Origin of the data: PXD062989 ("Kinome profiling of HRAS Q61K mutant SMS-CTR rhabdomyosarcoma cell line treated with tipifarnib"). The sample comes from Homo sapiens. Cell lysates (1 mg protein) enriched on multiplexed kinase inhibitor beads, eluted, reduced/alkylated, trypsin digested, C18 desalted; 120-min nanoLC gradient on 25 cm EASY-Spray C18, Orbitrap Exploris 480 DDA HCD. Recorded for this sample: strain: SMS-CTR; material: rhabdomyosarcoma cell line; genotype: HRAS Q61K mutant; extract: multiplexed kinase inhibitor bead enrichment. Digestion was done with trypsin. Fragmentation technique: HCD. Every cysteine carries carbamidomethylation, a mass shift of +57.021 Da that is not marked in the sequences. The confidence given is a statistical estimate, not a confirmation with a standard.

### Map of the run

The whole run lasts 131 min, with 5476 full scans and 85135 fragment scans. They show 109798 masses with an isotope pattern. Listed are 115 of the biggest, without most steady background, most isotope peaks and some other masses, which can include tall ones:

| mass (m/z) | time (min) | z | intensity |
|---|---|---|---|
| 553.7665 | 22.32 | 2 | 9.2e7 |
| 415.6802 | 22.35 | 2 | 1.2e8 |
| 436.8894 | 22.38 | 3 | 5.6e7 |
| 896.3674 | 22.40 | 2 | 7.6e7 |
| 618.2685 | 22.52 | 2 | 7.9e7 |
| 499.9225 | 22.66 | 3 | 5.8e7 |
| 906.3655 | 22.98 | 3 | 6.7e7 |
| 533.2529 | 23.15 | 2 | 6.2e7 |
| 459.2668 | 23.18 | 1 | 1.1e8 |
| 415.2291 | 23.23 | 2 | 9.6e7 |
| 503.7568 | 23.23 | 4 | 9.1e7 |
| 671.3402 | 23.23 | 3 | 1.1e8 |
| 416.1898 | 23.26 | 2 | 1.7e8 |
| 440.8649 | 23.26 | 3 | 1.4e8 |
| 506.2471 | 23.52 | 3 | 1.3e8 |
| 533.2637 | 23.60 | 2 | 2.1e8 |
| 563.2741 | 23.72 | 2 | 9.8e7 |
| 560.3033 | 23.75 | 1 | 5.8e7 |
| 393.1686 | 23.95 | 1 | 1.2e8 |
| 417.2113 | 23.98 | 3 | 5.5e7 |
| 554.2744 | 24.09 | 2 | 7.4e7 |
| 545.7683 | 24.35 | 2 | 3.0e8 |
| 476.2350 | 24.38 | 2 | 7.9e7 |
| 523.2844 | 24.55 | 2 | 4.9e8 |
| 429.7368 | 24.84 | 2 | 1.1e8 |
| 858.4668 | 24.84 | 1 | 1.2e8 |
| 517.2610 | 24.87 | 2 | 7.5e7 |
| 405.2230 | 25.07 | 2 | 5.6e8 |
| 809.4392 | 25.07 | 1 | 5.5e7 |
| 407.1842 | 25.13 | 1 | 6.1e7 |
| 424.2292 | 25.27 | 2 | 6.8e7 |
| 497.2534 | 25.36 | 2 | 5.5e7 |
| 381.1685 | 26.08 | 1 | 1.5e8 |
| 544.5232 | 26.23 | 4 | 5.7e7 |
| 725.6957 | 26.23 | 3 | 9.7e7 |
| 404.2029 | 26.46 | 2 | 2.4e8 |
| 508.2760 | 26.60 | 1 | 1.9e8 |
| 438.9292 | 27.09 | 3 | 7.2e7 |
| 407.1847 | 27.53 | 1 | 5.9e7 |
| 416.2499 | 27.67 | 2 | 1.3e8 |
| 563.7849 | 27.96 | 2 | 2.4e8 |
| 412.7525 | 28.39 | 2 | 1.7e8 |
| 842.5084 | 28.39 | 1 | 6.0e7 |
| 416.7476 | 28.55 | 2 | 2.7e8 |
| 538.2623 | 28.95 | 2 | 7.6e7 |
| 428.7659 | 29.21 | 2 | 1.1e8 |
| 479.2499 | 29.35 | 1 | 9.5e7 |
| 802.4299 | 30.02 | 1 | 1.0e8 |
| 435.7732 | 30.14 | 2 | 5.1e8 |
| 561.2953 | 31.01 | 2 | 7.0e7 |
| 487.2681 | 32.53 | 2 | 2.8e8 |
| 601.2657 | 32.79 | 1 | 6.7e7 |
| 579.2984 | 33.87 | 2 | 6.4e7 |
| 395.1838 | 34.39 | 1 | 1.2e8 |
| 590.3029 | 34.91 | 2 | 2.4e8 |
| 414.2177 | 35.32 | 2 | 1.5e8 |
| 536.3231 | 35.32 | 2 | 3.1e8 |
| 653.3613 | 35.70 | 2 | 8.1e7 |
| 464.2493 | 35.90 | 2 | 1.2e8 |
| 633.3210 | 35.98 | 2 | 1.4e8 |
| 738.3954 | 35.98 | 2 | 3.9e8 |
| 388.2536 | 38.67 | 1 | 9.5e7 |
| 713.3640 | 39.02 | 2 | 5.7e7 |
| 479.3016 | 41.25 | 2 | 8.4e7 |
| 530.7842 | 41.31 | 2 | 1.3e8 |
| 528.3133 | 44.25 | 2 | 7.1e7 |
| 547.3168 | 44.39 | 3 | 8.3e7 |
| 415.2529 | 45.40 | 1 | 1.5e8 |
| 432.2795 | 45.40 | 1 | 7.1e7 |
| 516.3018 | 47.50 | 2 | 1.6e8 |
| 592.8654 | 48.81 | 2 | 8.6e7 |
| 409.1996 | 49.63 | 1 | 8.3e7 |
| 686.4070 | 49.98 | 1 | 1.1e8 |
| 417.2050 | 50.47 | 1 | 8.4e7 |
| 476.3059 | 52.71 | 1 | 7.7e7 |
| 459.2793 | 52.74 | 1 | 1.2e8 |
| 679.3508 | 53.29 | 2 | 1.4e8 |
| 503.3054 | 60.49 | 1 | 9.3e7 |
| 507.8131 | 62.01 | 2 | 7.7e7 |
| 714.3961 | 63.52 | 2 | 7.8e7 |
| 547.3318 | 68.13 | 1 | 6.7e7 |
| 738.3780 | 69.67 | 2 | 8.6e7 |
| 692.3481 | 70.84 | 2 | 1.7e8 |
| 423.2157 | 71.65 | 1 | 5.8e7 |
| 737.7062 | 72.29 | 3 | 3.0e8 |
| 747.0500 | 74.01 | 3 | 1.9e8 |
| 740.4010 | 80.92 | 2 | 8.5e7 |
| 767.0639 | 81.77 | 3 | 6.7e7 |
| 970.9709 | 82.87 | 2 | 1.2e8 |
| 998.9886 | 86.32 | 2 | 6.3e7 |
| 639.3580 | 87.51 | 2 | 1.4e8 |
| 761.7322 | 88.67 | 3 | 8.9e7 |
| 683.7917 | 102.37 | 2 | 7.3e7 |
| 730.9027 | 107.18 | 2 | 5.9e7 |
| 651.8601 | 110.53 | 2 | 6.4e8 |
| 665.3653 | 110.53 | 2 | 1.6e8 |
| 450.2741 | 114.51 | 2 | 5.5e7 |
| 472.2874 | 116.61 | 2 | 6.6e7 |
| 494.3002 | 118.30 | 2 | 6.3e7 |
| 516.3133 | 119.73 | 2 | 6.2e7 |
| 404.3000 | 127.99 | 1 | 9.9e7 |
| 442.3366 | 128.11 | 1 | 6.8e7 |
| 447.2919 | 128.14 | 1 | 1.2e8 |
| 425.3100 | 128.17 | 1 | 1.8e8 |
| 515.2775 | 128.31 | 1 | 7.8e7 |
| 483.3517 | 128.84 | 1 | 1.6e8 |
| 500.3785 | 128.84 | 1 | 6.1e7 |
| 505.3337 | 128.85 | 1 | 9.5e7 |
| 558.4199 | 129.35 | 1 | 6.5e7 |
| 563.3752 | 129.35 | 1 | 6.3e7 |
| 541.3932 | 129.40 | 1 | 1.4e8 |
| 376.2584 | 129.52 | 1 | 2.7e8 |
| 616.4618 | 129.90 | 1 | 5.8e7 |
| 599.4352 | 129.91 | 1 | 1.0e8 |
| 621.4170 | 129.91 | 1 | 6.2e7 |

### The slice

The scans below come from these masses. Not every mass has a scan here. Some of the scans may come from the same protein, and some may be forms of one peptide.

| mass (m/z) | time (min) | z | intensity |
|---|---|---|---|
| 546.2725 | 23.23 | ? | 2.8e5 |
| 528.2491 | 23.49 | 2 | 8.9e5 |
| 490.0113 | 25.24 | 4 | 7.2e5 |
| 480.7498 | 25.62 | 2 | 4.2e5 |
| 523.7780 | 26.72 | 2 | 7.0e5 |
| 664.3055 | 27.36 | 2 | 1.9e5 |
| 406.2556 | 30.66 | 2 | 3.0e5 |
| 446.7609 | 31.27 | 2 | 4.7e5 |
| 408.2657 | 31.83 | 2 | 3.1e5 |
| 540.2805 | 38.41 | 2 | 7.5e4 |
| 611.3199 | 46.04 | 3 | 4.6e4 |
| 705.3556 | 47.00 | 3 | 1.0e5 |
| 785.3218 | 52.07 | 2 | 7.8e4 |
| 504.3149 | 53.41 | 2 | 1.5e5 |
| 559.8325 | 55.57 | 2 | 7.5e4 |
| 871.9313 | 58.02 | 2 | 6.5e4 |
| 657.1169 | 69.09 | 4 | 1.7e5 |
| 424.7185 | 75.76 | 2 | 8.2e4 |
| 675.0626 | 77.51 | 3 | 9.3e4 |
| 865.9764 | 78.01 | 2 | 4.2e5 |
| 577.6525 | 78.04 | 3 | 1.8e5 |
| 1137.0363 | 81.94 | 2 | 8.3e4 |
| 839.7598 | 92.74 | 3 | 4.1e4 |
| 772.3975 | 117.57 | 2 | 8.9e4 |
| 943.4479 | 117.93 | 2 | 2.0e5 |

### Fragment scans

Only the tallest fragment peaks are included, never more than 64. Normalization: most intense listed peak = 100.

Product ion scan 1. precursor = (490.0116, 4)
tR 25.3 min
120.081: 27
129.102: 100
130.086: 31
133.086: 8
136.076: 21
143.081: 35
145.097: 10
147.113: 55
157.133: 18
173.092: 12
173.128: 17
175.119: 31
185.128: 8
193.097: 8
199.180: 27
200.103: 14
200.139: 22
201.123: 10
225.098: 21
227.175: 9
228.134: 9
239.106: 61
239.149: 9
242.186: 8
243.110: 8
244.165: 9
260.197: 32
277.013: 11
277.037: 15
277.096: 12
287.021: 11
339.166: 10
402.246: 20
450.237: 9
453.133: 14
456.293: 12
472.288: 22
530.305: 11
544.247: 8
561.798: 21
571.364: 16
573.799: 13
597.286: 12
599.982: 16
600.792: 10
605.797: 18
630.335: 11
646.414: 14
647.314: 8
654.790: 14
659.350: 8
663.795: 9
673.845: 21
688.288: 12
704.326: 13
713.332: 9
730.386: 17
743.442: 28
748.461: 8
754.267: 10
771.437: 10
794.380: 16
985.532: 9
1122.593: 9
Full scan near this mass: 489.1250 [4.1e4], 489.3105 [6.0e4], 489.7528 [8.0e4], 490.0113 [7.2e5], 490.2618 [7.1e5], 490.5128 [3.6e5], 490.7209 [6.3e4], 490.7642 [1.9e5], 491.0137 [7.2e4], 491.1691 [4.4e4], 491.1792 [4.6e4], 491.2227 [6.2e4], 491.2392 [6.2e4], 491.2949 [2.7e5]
Call: AAQNLLSHHDSHSSVILK (99%)
Marked peaks:
129.10,y1-H2O
147.11,y1
143.08,b2
260.20,y2
130.09,y1-NH3
561.80,y10^2
673.85,y12^2
730.39,y13^2
646.41,y6
985.53,y9
1122.59,y10
242.19,y2-H2O
647.31,b12-H2O^2

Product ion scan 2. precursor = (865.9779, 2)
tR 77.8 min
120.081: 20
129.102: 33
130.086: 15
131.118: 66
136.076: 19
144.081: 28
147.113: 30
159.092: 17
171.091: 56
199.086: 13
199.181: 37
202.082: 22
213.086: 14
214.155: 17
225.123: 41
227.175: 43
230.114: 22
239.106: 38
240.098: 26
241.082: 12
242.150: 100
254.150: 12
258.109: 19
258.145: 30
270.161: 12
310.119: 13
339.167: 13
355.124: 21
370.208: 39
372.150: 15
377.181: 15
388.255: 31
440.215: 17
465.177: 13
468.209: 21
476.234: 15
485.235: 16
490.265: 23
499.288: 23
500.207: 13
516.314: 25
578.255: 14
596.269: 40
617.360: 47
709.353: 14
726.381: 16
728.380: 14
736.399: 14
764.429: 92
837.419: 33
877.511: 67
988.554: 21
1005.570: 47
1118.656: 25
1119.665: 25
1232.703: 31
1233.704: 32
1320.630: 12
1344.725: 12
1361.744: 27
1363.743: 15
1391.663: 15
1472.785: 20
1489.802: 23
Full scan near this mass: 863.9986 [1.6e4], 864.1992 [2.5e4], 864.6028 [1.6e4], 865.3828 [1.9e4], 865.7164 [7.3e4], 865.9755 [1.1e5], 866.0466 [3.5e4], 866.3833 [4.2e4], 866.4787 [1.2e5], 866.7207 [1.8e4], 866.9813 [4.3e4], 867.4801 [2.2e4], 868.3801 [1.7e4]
Call: LQQENLQIFTQLQK (99%)
Marked peaks:
242.15,b2
764.43,y6
877.51,y7
617.36,y5
1005.57,y8
225.12,b2-NH3
596.27,b5-NH3
370.21,b3
129.10,y1-H2O
1233.70,y10 M+1
1232.70,y10
388.26,y3
147.11,y1
258.15,y2-NH3
1361.74,y11
240.10,int(QE-H2O)
516.31,y4
1119.67,y9 M+1
1118.66,y9
1489.80,y12
490.27,int(QIFT)
499.29,y4-NH3
230.11,int(TQ)
988.55,y8-NH3
1472.79,y12-NH3
120.08,imm F
258.11,int(QE)
214.16,a2
485.24,int(QENL)
726.38,b6
130.09,y1-NH3
372.15,int(QEN)
377.18,int(FTQ)
736.40,y12-H2O^2
709.35,b6-NH3
500.21,int(QQEN)
1344.73,y11-NH3

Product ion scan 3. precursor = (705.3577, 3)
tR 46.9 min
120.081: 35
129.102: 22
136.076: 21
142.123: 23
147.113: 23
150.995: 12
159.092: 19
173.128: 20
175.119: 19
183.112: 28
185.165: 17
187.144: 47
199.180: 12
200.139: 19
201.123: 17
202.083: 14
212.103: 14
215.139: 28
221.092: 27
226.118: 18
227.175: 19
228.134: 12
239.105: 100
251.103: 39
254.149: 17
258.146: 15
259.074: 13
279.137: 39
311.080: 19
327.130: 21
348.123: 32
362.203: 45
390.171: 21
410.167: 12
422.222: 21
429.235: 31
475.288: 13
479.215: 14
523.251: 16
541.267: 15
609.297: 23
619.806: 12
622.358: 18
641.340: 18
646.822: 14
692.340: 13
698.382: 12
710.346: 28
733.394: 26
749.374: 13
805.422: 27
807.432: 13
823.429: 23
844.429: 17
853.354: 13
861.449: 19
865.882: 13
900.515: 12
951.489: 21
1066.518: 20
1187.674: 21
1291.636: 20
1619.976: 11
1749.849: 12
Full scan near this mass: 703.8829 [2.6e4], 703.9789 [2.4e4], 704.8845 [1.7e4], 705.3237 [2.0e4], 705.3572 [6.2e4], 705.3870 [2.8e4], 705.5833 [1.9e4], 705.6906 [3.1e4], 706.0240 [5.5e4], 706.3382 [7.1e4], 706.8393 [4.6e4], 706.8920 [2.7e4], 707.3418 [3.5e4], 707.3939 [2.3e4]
Call: LTGVDHSLPQDGSNAFISQK (99%)
Marked peaks:
187.14,a2
362.20,y3
120.08,imm F
710.35,b7
215.14,b2
805.42,b8-H2O
147.11,y1
823.43,b8
129.10,y1-H2O
951.49,y9
1066.52,y10
1291.64,y12
622.36,y5
254.15,b3-H2O
258.15,y2-NH3
692.34,b7-H2O
475.29,y4
807.43,y7

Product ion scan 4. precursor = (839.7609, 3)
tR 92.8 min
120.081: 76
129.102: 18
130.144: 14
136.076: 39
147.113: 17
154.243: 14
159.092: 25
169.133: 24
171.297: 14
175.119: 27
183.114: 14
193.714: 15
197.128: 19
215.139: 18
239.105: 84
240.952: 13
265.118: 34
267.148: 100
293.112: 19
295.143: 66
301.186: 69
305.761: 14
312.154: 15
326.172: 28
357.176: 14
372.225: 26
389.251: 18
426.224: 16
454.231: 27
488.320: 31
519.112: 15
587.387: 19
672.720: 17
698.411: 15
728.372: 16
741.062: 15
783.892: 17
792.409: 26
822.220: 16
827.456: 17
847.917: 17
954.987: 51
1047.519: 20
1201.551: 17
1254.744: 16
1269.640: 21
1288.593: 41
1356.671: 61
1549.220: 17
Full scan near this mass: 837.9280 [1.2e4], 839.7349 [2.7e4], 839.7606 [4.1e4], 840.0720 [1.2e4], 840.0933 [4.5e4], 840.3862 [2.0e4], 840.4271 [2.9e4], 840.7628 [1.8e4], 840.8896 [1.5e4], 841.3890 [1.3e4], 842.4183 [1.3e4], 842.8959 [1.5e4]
Call: FFLSNPVEQVSCGDNHVVVLTR (90%)
Marked peaks:
267.15,a2
120.08,imm F
295.14,b2
1356.67,y12
954.99,y17^2
488.32,y4
326.17,int(PVE)
175.12,y1
454.23,int(PVEQ)
792.41,y14^2
372.23,y3-NH3
169.13,int(PV-CO)
1269.64,y11
587.39,y5
197.13,int(PV)
389.25,y3
215.14,int(LT)
783.89,y14-NH3^2
847.92,y15-H2O^2
728.37,y13^2
357.18,int(VEQ)

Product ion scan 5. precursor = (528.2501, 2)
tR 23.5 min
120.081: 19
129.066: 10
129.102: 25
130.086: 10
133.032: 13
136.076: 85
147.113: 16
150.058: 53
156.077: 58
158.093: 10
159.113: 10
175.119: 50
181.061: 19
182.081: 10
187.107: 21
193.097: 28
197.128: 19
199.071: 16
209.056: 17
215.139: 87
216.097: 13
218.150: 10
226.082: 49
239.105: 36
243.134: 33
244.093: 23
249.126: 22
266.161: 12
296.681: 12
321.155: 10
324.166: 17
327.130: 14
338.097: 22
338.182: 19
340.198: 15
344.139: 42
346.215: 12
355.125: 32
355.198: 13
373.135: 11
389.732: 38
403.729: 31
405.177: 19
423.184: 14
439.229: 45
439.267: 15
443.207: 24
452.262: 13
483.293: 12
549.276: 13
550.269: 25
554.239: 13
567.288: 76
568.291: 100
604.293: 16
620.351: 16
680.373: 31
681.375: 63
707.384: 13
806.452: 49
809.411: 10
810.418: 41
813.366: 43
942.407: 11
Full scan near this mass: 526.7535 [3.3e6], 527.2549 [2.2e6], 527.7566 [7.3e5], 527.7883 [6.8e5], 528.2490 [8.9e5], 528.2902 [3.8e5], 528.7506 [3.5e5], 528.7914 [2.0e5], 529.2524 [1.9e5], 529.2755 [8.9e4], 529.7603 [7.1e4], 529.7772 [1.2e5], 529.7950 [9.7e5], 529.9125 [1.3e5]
Call: LEGGQQVGMH (99%)
Marked peaks:
215.14,a2
156.08,y1
813.37,y8
344.14,y3
243.13,b2
443.21,y4
554.24,y5-NH3
942.41,y9

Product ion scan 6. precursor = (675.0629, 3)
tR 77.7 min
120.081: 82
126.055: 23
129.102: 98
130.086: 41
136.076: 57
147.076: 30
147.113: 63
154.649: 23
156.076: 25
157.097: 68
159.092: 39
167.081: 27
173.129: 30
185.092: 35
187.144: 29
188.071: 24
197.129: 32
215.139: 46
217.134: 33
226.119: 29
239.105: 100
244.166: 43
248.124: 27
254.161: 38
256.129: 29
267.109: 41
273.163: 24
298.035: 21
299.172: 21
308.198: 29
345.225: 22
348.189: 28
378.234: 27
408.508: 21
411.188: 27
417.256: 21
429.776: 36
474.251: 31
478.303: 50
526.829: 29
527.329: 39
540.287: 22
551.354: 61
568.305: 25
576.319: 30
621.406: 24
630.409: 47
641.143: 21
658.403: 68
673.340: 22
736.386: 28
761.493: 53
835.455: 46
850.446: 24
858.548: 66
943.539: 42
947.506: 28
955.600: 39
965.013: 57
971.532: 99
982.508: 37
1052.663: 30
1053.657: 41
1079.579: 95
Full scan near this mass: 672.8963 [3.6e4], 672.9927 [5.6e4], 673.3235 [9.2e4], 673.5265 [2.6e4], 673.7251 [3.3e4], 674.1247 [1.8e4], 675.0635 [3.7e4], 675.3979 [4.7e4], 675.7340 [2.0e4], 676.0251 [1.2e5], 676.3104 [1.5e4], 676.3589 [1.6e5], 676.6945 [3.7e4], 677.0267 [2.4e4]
Call: PRPPPLPSEPPPPLPPLPK (99%)
Marked peaks:
971.53,b9
129.10,y1-H2O
658.40,b6
858.55,y8
147.11,y1
551.35,y5
761.49,y7
478.30,y9^2
630.41,a6
244.17,y2
943.54,a9
130.09,y1-NH3
955.60,y9
254.16,b2
429.78,y8^2
308.20,int(PPL)
526.83,y10^2
411.19,int(PSEP)
378.23,b7^2
273.16,b5^2

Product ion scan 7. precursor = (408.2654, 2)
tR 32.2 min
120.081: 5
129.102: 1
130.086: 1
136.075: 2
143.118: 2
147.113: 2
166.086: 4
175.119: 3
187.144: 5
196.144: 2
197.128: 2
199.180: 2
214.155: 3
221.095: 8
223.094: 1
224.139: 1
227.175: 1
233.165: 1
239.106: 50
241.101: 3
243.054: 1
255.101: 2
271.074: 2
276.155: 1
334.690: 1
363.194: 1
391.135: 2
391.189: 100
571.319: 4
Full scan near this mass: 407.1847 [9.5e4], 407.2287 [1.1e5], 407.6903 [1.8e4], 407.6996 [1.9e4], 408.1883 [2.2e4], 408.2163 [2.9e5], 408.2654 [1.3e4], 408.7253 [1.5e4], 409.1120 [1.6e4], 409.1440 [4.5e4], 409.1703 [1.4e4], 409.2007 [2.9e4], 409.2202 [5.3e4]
Call: no reliable match

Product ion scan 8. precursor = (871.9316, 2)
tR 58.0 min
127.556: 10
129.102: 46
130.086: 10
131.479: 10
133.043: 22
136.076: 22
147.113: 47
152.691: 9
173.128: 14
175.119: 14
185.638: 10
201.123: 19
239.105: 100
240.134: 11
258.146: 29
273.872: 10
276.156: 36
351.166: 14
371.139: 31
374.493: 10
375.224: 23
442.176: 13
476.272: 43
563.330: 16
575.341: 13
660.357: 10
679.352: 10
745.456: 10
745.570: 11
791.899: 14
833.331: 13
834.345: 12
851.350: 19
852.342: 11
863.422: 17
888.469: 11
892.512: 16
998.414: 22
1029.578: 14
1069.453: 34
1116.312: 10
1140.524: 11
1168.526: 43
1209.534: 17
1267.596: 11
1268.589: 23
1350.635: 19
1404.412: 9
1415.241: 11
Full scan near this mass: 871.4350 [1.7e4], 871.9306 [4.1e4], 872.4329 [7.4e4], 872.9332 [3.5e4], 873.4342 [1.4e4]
Call: (pyro)-QVCAGNTHFAVVTVEK (99%)
Marked peaks:
147.11,y1
129.10,y1-H2O
476.27,y4
1168.53,b11
276.16,y2
1069.45,b10
371.14,b3
258.15,y2-H2O
375.22,y3
133.04,imm C(cam)
998.41,b9
1350.64,b13-H2O
851.35,b8
201.12,int(VT)
863.42,precursor-NH3^2
892.51,y8
173.13,int(VT-CO)
1029.58,y9
833.33,b8-H2O
442.18,b4
575.34,y5
1140.52,a11
1267.60,b12
130.09,y1-NH3

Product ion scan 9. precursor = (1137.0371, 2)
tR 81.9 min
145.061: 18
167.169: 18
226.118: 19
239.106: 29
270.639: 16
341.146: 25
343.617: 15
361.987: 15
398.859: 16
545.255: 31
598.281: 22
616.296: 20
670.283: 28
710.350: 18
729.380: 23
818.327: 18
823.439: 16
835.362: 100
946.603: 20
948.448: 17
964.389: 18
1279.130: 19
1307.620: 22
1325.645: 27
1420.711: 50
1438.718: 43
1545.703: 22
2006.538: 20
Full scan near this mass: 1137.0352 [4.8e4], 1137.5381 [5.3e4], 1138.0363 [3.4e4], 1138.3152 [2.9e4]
Call: TSENLALTGVDHSLPQDGSNAF (60%) / another sequence or form (40%)
Marked peaks:
835.36,y8
1420.71,b14-H2O
1438.72,b14
545.26,b5
1325.65,b13
341.15,int(PQD)
729.38,b7
1307.62,b13-H2O
598.28,b6-H2O
616.30,b6
226.12,int(PQ)
145.06,int(GS)
818.33,y8-NH3
948.45,y9

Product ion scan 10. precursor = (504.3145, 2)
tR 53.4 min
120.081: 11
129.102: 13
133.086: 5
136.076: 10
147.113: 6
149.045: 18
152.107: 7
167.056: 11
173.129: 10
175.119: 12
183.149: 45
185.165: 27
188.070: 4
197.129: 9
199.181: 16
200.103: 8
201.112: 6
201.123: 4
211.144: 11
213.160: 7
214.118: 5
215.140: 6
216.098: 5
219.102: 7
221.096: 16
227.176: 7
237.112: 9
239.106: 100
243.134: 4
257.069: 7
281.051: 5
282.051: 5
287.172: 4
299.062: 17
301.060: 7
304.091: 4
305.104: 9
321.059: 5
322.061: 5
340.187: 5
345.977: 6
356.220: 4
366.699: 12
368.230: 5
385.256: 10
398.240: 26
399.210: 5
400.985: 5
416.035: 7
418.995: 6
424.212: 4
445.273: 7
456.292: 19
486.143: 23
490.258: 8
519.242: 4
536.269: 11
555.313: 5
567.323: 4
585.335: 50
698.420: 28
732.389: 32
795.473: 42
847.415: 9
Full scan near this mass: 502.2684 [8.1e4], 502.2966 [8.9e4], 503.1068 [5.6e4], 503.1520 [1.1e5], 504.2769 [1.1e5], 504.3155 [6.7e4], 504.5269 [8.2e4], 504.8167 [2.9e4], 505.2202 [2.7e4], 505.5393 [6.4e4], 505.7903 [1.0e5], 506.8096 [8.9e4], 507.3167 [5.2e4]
Call: VLPIEAPIR (99%)
Marked peaks:
585.34,y5
795.47,y7
698.42,y6
185.17,a2
398.24,y7^2
456.29,y4
175.12,y1
385.26,y3
213.16,b2
368.23,y3-NH3
340.19,int(PIE)
567.32,y5-H2O

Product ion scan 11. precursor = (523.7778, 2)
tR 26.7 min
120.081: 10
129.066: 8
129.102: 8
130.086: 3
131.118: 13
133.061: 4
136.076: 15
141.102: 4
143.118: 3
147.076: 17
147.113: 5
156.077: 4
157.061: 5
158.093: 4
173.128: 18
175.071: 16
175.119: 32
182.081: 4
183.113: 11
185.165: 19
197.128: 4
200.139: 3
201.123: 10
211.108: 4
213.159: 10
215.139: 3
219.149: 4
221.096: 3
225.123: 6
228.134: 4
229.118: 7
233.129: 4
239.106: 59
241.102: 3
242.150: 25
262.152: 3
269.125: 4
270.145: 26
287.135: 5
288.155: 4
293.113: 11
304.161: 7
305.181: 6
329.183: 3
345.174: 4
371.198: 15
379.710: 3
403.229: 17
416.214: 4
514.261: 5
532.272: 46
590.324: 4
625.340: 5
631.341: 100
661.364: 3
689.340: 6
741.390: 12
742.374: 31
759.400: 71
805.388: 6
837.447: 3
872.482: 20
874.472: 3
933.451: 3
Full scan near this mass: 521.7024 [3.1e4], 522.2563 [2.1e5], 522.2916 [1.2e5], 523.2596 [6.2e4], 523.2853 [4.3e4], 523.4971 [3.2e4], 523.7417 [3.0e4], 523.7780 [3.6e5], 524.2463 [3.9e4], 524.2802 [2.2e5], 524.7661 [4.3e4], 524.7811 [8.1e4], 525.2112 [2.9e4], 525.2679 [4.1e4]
Call: SSLQVEVER (99%)
Marked peaks:
631.34,y5
759.40,y6
532.27,y4
175.12,y1
742.37,y6-NH3
270.15,b3-H2O
242.15,int(LQ)
872.48,y7
173.13,int(SL-CO)
403.23,y3
147.08,a2
175.07,b2
371.20,y6-H2O^2
741.39,y6-H2O
183.11,int(SL-H2O)
201.12,int(SL)
304.16,y2
229.12,int(VE)
514.26,y4-H2O
287.14,y2-NH3
157.06,b2-H2O
158.09,y1-NH3
288.16,b3
211.11,int(VE-H2O)
228.13,int(QV)
416.21,b4
200.14,int(QV-CO)
329.18,int(SLQ)

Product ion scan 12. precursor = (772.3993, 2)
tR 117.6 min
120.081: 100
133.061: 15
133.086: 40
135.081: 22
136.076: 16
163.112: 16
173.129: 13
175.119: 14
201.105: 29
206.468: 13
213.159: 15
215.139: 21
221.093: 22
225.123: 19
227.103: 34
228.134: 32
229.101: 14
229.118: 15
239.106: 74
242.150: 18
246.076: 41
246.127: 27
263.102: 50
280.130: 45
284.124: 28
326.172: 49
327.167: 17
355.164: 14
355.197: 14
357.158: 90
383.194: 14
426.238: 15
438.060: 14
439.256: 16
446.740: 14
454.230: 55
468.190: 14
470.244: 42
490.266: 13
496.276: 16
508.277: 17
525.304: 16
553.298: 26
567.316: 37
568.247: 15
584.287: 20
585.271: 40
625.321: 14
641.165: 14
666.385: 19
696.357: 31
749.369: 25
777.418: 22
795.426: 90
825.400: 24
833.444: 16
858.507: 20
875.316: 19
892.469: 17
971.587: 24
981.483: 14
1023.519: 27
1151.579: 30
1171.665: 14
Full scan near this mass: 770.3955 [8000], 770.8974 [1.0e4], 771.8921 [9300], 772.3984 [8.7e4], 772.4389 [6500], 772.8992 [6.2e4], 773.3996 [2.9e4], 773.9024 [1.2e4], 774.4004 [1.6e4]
Call: VAGPEVLEPMQLNF (90%)
Marked peaks:
120.08,imm F
357.16,int(PMQ)
795.43,b8
454.23,b5
263.10,y2-NH3
326.17,int(PEV)
280.13,y2
470.24,int(PMQL)
228.13,b3
1151.58,b11
284.12,int(GPE)
1023.52,b10
553.30,b6
749.37,y6
777.42,b8-H2O
584.29,int(PMQLN)
666.39,b7
439.26,int(PEVL)
525.30,a6
426.24,a5
355.16,int(AGPE)
383.19,int(GPEV)

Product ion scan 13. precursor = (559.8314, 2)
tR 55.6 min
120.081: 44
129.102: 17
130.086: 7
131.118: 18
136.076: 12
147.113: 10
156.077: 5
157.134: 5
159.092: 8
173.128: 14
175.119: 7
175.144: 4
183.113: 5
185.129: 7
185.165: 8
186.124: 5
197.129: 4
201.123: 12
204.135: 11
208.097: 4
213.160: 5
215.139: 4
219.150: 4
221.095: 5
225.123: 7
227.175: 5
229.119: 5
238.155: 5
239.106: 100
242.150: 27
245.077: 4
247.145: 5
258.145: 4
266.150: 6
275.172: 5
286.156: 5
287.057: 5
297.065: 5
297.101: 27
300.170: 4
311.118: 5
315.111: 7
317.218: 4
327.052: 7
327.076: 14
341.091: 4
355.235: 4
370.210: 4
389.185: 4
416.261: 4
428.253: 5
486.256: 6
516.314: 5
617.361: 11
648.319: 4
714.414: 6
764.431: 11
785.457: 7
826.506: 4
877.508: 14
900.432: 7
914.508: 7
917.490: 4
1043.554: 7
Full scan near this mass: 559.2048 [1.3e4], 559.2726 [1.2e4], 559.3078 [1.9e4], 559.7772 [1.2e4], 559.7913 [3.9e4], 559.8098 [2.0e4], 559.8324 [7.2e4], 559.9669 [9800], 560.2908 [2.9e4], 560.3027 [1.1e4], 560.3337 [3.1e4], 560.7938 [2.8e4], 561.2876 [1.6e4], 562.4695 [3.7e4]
Compared with scan 2, the neutral mass is about 612.29 Da lighter. Shared peaks include scan 2's b2, y1, y4, y5, y6 and y7.
Call: LQIFTQLQK (99%)
Marked peaks:
120.08,imm F
242.15,b2
129.10,y1-H2O
877.51,y7
617.36,y5
764.43,y6
147.11,y1
130.09,y1-NH3
225.12,b2-NH3
275.17,y2
516.31,y4
258.15,y2-NH3
355.24,b3
370.21,int(QLQ)

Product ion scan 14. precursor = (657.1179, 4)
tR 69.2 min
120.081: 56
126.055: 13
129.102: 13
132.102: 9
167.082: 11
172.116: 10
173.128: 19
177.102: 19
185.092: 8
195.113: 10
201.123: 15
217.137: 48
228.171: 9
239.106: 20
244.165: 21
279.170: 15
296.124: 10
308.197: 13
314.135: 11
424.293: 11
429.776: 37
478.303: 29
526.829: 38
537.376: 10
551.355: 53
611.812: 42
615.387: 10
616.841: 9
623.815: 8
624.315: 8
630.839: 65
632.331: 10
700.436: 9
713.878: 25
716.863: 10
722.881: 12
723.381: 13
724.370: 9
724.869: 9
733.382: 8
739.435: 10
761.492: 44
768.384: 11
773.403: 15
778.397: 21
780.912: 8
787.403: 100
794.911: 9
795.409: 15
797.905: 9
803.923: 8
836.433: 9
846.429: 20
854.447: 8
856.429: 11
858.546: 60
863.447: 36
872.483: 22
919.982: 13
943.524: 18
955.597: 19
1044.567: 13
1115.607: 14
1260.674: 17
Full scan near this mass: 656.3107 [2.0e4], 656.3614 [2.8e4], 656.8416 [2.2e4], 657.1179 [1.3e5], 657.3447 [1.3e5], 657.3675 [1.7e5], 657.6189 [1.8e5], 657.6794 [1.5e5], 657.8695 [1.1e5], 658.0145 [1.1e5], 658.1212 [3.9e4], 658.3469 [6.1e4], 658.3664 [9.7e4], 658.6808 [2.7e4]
Against scan 6, the neutral mass is about 602.28 Da heavier. Recurring here: scan 6's y2, y5, y7, y8, y8^2, y9, y9^2 and y10^2. Moved by the same mass: scan 6's b2 to 856.43 (b8 here), b6 to 1260.67 (b12 here).
Call: SGNTDKPRPPPLPSEPPPPLPPLPK (90%)
Marked peaks:
787.40,b15^2
630.84,b12^2
858.55,y8
551.36,y5
761.49,y7
526.83,y10^2
429.78,y8^2
478.30,y9^2
713.88,b14-H2O^2
244.17,y2
778.40,b15-H2O^2
955.60,y9
1260.67,b12
308.20,int(PPL)
723.38,b14^2 M+1
129.10,y1-H2O
722.88,b14^2
314.14,int(PSE)
856.43,b8
167.08,int(PS-H2O)
615.39,int(PPLPPL)
296.12,int(PSE-H2O)
195.11,int(PP)
185.09,int(PS)

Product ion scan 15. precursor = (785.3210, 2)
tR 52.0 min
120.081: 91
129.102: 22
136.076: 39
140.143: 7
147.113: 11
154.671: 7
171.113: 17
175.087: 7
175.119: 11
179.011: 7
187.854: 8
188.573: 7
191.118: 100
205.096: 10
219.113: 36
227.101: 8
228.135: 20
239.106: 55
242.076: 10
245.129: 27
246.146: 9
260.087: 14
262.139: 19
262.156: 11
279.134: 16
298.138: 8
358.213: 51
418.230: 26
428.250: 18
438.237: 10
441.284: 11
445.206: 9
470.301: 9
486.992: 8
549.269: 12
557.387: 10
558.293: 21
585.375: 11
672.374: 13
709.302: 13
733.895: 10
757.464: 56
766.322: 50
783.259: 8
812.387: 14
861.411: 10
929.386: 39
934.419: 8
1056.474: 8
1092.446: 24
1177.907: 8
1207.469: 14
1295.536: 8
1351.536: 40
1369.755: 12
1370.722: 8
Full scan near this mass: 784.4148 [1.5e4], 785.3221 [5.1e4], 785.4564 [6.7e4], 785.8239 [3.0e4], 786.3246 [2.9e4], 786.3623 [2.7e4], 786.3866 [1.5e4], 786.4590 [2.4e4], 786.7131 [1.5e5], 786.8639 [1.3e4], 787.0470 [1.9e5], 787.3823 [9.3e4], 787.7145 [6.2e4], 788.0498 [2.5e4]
Call: AFGSDYYGCMGVDK (99%)
Marked peaks:
191.12,a2
120.08,imm F
766.32,y7
1351.54,y12
929.39,y8
136.08,imm Y
219.11,b2
418.23,y4
1092.45,y9
129.10,y1-H2O
262.14,y2
260.09,int(GSD)
1207.47,y10
709.30,y6
549.27,y5
147.11,y1
242.08,int(GSD-H2O)
205.10,int(FG)

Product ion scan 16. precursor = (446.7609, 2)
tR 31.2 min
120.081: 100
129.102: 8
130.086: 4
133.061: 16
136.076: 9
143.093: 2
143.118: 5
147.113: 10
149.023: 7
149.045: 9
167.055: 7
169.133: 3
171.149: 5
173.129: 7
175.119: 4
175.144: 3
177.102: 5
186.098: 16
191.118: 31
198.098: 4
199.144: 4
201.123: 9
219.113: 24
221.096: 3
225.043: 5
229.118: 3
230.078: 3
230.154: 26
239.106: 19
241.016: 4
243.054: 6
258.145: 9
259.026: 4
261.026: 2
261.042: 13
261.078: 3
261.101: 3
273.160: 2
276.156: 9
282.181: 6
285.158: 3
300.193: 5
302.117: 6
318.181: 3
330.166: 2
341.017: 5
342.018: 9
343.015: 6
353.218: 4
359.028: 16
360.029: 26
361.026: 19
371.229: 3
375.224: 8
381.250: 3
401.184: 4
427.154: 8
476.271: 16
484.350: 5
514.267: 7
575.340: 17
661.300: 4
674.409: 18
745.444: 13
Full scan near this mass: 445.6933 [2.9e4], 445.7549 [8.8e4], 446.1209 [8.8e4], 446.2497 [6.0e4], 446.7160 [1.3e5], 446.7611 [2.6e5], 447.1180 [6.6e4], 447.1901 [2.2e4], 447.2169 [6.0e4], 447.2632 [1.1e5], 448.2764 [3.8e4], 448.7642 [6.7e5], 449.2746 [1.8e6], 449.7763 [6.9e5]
Against scan 8, this peptide measures about 850.34 Da lighter. Shared peaks include scan 8's y1, y2, y3, y4 and y5. Shifted by that mass: scan 8's b10 to 219.11 (b2 here), b11 to 318.18 (b3 here).
Call: FAVVTVEK (99%)
Marked peaks:
120.08,imm F
191.12,a2
219.11,b2
674.41,y6
575.34,y5
476.27,y4
745.44,y7
147.11,y1
276.16,y2
201.12,int(VT)
258.15,y2-H2O
375.22,y3
129.10,y1-H2O
173.13,int(VT-CO)
282.18,int(VVT-H2O)
171.15,int(VV-CO)
300.19,int(VVT)
130.09,y1-NH3
199.14,int(VV)
229.12,int(VE)
318.18,b3
371.23,int(AVVT)
330.17,int(TVE)

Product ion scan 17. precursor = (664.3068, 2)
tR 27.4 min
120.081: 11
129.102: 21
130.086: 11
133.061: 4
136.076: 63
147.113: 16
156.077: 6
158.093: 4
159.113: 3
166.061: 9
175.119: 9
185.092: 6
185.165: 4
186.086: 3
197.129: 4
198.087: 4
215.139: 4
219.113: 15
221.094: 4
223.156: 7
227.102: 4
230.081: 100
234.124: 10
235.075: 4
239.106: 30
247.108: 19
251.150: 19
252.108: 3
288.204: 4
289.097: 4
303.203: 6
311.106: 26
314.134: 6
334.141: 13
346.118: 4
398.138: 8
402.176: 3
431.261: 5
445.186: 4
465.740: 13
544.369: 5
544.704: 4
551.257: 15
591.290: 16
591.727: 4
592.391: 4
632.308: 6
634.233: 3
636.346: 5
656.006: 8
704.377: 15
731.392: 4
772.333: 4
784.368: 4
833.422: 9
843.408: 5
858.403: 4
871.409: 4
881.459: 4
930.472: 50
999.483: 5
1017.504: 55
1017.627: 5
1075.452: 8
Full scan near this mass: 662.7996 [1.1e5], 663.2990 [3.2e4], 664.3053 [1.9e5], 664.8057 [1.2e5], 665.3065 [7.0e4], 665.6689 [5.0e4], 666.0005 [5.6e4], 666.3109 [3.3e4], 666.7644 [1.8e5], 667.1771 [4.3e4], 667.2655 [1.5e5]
Call: YM(ox)SPELCQGVK (99%)
Marked peaks:
136.08,imm Y
1017.50,y9
930.47,y8
311.11,b2
129.10,y1-H2O
247.11,b2-CH4SO
591.29,y5
147.11,y1
704.38,y6
465.74,y8^2
334.14,b3-CH4SO
130.09,y1-NH3
833.42,y7
398.14,b3
303.20,y3
185.09,int(SP)
632.31,precursor-CH4SO^2
314.13,int(SPE)
431.26,y4
445.19,int(CQGV)
235.08,int(M(ox)S)
227.10,int(PE)
158.09,int(QG-CO)
289.10,int(CQ)
346.12,int(CQG)
186.09,int(QG)

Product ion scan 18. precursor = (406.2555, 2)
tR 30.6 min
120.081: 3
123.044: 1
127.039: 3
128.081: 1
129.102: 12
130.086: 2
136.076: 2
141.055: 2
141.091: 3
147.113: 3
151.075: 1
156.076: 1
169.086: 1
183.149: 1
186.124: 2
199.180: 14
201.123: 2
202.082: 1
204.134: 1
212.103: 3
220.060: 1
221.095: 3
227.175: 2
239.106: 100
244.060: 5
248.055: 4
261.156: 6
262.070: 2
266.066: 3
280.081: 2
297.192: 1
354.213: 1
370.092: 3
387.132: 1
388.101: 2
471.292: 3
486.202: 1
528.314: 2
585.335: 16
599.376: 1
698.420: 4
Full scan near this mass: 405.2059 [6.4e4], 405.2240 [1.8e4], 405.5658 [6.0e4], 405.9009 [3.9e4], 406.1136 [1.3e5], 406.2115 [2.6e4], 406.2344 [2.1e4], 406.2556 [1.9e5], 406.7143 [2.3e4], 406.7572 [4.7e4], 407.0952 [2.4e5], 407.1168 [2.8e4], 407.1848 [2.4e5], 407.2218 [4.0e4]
Call: LLGGPLGGK (99%)
Marked peaks:
585.34,y7
199.18,a2
129.10,y1-H2O
261.16,y3
698.42,y8
471.29,y5
147.11,y1
212.10,int(GGP)
227.18,b2
186.12,y2-H2O
528.31,y6
130.09,y1-NH3
204.13,y2

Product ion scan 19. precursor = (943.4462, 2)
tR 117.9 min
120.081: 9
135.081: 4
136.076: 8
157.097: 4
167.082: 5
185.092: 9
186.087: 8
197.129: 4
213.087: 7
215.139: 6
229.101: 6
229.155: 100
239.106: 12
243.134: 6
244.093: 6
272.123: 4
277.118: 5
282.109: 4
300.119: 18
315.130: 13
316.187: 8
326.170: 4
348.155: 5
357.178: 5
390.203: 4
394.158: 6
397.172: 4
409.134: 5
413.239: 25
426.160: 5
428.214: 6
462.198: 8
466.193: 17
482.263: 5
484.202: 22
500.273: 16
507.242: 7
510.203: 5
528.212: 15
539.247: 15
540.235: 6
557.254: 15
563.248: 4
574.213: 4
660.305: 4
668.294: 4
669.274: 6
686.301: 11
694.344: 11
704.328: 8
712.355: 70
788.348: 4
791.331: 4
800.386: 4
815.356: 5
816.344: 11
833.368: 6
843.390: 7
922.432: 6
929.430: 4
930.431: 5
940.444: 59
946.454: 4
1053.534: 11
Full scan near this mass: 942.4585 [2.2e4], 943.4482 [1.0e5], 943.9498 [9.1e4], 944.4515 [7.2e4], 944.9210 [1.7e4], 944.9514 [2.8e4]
Call: ELENAEFIPMPDSPSPL (99%)
Marked peaks:
229.16,y2
712.36,y7
940.44,y9
413.24,y4
484.20,int(PDSPS)
300.12,int(PDS)
500.27,y5
557.25,b5
539.25,b5-H2O
528.21,int(PMPDS)
315.13,int(ENA)
1053.53,y10
816.34,b7-NH3
686.30,b6
694.34,y7-H2O
120.08,imm F
185.09,int(SP)
186.09,int(NA)
316.19,y3
462.20,int(NAEF)
213.09,int(PD)
843.39,y8
833.37,b7
244.09,int(EN)
669.27,b6-NH3
215.14,a2
540.24,b5-NH3
922.43,y9-H2O
428.21,int(LENA)
243.13,b2
229.10,int(PM)
815.36,b7-H2O
357.18,int(LEN)
482.26,y5-H2O
277.12,int(EF)
348.16,int(AEF)
167.08,int(SP-H2O)
282.11,int(PDS-H2O)
668.29,b6-H2O
272.12,int(SPS)
946.45,b8
157.10,int(SP-CO)
929.43,b8-NH3
390.20,int(EFI)
397.17,int(PDSP)

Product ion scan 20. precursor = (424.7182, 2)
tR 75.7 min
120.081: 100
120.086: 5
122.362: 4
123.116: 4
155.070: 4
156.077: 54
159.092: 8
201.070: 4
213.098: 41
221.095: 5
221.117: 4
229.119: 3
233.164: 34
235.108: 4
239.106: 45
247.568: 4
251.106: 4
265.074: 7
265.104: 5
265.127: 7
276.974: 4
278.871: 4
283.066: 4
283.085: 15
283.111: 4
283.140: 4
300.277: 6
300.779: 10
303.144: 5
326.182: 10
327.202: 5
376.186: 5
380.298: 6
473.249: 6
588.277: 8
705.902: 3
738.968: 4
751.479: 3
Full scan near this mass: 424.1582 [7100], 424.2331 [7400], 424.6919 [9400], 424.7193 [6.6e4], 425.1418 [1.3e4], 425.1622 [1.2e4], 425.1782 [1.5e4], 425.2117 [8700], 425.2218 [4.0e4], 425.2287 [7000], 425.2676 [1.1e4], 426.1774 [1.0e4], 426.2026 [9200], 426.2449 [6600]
Call: FLDFIGH (98%)
Marked peaks:
120.08,imm F
156.08,y1
213.10,y2
233.16,a2
326.18,y3
588.28,y5
473.25,y4
376.19,b3
229.12,int(LD)

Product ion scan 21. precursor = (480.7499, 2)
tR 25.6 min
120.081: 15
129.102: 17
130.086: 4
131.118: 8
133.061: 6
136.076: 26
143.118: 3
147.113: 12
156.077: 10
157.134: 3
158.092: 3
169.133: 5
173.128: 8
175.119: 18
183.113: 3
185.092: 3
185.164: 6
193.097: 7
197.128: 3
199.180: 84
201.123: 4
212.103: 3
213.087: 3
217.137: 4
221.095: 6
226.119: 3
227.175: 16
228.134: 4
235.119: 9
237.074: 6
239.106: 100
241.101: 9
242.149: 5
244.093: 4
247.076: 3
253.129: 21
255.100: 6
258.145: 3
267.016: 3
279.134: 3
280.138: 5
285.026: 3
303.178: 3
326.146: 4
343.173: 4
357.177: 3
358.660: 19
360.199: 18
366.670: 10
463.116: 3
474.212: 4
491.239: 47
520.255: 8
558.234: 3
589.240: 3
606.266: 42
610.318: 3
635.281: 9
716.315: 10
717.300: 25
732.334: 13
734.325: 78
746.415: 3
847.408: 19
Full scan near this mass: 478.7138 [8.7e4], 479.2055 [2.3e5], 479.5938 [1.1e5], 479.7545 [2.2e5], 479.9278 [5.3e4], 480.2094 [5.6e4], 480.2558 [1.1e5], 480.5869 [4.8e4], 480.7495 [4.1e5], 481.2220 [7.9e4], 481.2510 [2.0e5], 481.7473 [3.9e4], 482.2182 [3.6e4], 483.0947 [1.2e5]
Call: LLQDMGQR (99%)
Marked peaks:
199.18,a2
734.33,y6
491.24,y4
606.27,y5
717.30,y6-NH3
358.66,y6-H2O^2
847.41,y7
360.20,y3
175.12,y1
227.18,b2
716.32,y6-H2O
242.15,int(LQ)
343.17,y3-NH3
244.09,int(QD)
474.21,y4-NH3
158.09,y1-NH3
247.08,int(DM)
303.18,y2
589.24,y5-NH3
357.18,int(LQD)

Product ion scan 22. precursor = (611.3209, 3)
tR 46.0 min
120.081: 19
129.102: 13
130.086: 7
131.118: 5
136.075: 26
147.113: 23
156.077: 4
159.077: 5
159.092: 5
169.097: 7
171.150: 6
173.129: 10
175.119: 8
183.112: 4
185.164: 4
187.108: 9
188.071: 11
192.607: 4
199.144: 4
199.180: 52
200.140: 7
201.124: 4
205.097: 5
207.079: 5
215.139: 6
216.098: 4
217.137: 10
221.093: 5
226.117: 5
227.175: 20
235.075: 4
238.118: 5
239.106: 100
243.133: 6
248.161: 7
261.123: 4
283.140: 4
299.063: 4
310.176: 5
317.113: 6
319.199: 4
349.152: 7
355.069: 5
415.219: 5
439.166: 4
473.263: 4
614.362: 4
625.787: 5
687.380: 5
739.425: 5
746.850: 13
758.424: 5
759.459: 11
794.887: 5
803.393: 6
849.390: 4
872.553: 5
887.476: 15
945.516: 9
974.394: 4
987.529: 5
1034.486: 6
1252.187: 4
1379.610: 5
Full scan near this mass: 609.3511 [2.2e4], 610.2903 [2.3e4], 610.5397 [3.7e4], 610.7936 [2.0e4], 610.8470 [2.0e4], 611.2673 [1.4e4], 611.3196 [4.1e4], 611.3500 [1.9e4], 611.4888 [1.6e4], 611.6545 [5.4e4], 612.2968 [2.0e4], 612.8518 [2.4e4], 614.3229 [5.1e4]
Call: LIIIETDHNAYTEATK (99%)
Marked peaks:
199.18,a2
136.08,imm Y
147.11,y1
227.18,b2
129.10,y1-H2O
746.85,y13^2
248.16,y2
130.09,y1-NH3
349.15,int(NAY)
803.39,y14^2
1034.49,y9
794.89,y14-NH3^2
625.79,y11^2
1379.61,y12
319.20,y3

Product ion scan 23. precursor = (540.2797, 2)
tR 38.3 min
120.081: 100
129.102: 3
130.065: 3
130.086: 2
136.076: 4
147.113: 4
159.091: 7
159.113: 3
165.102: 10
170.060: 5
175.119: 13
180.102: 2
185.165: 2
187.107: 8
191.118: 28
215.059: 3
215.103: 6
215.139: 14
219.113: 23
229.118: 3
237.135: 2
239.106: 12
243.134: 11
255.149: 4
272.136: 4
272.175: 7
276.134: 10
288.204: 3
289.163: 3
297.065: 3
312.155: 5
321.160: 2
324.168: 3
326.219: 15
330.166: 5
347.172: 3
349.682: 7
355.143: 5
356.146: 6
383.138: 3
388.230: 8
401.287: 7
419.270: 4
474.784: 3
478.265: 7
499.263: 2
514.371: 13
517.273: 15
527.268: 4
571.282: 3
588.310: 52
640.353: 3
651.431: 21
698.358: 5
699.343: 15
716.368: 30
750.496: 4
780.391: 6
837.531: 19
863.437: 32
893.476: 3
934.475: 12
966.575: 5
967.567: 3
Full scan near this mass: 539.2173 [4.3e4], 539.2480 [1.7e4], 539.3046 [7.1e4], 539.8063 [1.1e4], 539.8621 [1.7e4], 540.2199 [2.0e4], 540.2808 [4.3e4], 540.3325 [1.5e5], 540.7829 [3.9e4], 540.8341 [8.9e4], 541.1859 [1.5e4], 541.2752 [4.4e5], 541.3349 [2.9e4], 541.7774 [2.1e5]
Call: WLSSQPSFK (99%)
Marked peaks:
120.08,imm F
588.31,y5-H2O
699.34,b6
478.27,y4
272.18,a2
159.09,imm W
780.39,y7
147.11,y1
129.10,y1-H2O
893.48,y8
130.09,y1-NH3
Likely co-fragmented peptide: LESVHIILR [z=2] - y1 175.12, b2 243.13, y2 288.20, b3 330.17, y3 401.29, y4 514.37, y5 651.43, y6 750.50, y7 837.53, y8 966.58

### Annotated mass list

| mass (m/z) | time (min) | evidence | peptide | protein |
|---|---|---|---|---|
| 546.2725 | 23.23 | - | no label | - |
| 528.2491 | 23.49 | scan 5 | LEGGQQVGMH | NEK9 |
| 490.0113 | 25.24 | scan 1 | AAQNLLSHHDSHSSVILK | CCNT1 |
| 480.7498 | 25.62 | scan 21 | LLQDMGQR | CCNT1 |
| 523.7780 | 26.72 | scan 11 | SSLQVEVER | NEK9 |
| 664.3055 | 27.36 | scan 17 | YM(ox)SPELCQGVK | NEK9 |
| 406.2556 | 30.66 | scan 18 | LLGGPLGGK | NEK9 |
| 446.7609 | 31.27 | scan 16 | FAVVTVEK | NEK9 |
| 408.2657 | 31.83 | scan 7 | no label | - |
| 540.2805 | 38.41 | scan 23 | WLSSQPSFK | CCNT1 |
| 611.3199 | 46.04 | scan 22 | LIIIETDHNAYTEATK | SF3B3 |
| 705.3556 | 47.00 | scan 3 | LTGVDHSLPQDGSNAFISQK | CCNT1 |
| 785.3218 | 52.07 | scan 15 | AFGSDYYGCMGVDK | NEK9 |
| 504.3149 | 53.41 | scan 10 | VLPIEAPIR | MT-CO2 |
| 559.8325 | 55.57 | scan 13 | LQIFTQLQK | NEK9 |
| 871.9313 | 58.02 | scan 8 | (pyro)-QVCAGNTHFAVVTVEK | NEK9 |
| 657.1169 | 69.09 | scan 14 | SGNTDKPRPPPLPSEPPPPLPPLPK | CCNT1 |
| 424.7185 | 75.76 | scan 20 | FLDFIGH | PIP4K2A |
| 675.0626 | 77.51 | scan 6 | PRPPPLPSEPPPPLPPLPK | CCNT1 |
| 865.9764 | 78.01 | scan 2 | LQQENLQIFTQLQK | NEK9 |
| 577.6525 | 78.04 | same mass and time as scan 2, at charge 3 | LQQENLQIFTQLQK | NEK9 |
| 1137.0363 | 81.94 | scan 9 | TSENLALTGVDHSLPQDGSNAF (uncertain) | CCNT1, if the peptide is right |
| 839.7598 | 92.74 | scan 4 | FFLSNPVEQVSCGDNHVVVLTR | NEK9 |
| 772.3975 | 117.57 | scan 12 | VAGPEVLEPMQLNF | NEK9 |
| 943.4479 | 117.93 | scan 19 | ELENAEFIPMPDSPSPL | NEK9 |

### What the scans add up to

- Scans 1, 3, 6, 14, 21 and 23: 6 peptides of Cyclin-T1 (CCNT1, O60563). These scans cover residues 44-51, 334-342, 357-376, 421-438 and 702-726 of its 726 residues. Scan 9 may belong here too.
- Scans 2, 4, 5, 8, 11, 12, 13, 15, 16, 17, 18 and 19: 12 peptides of Serine/threonine-protein kinase Nek9 (NEK9, Q8TD19). These scans cover residues 217-227, 373-388, 449-497, 642-650, 815-831, 893-901, 916-929 and 934-943 of its 979 residues.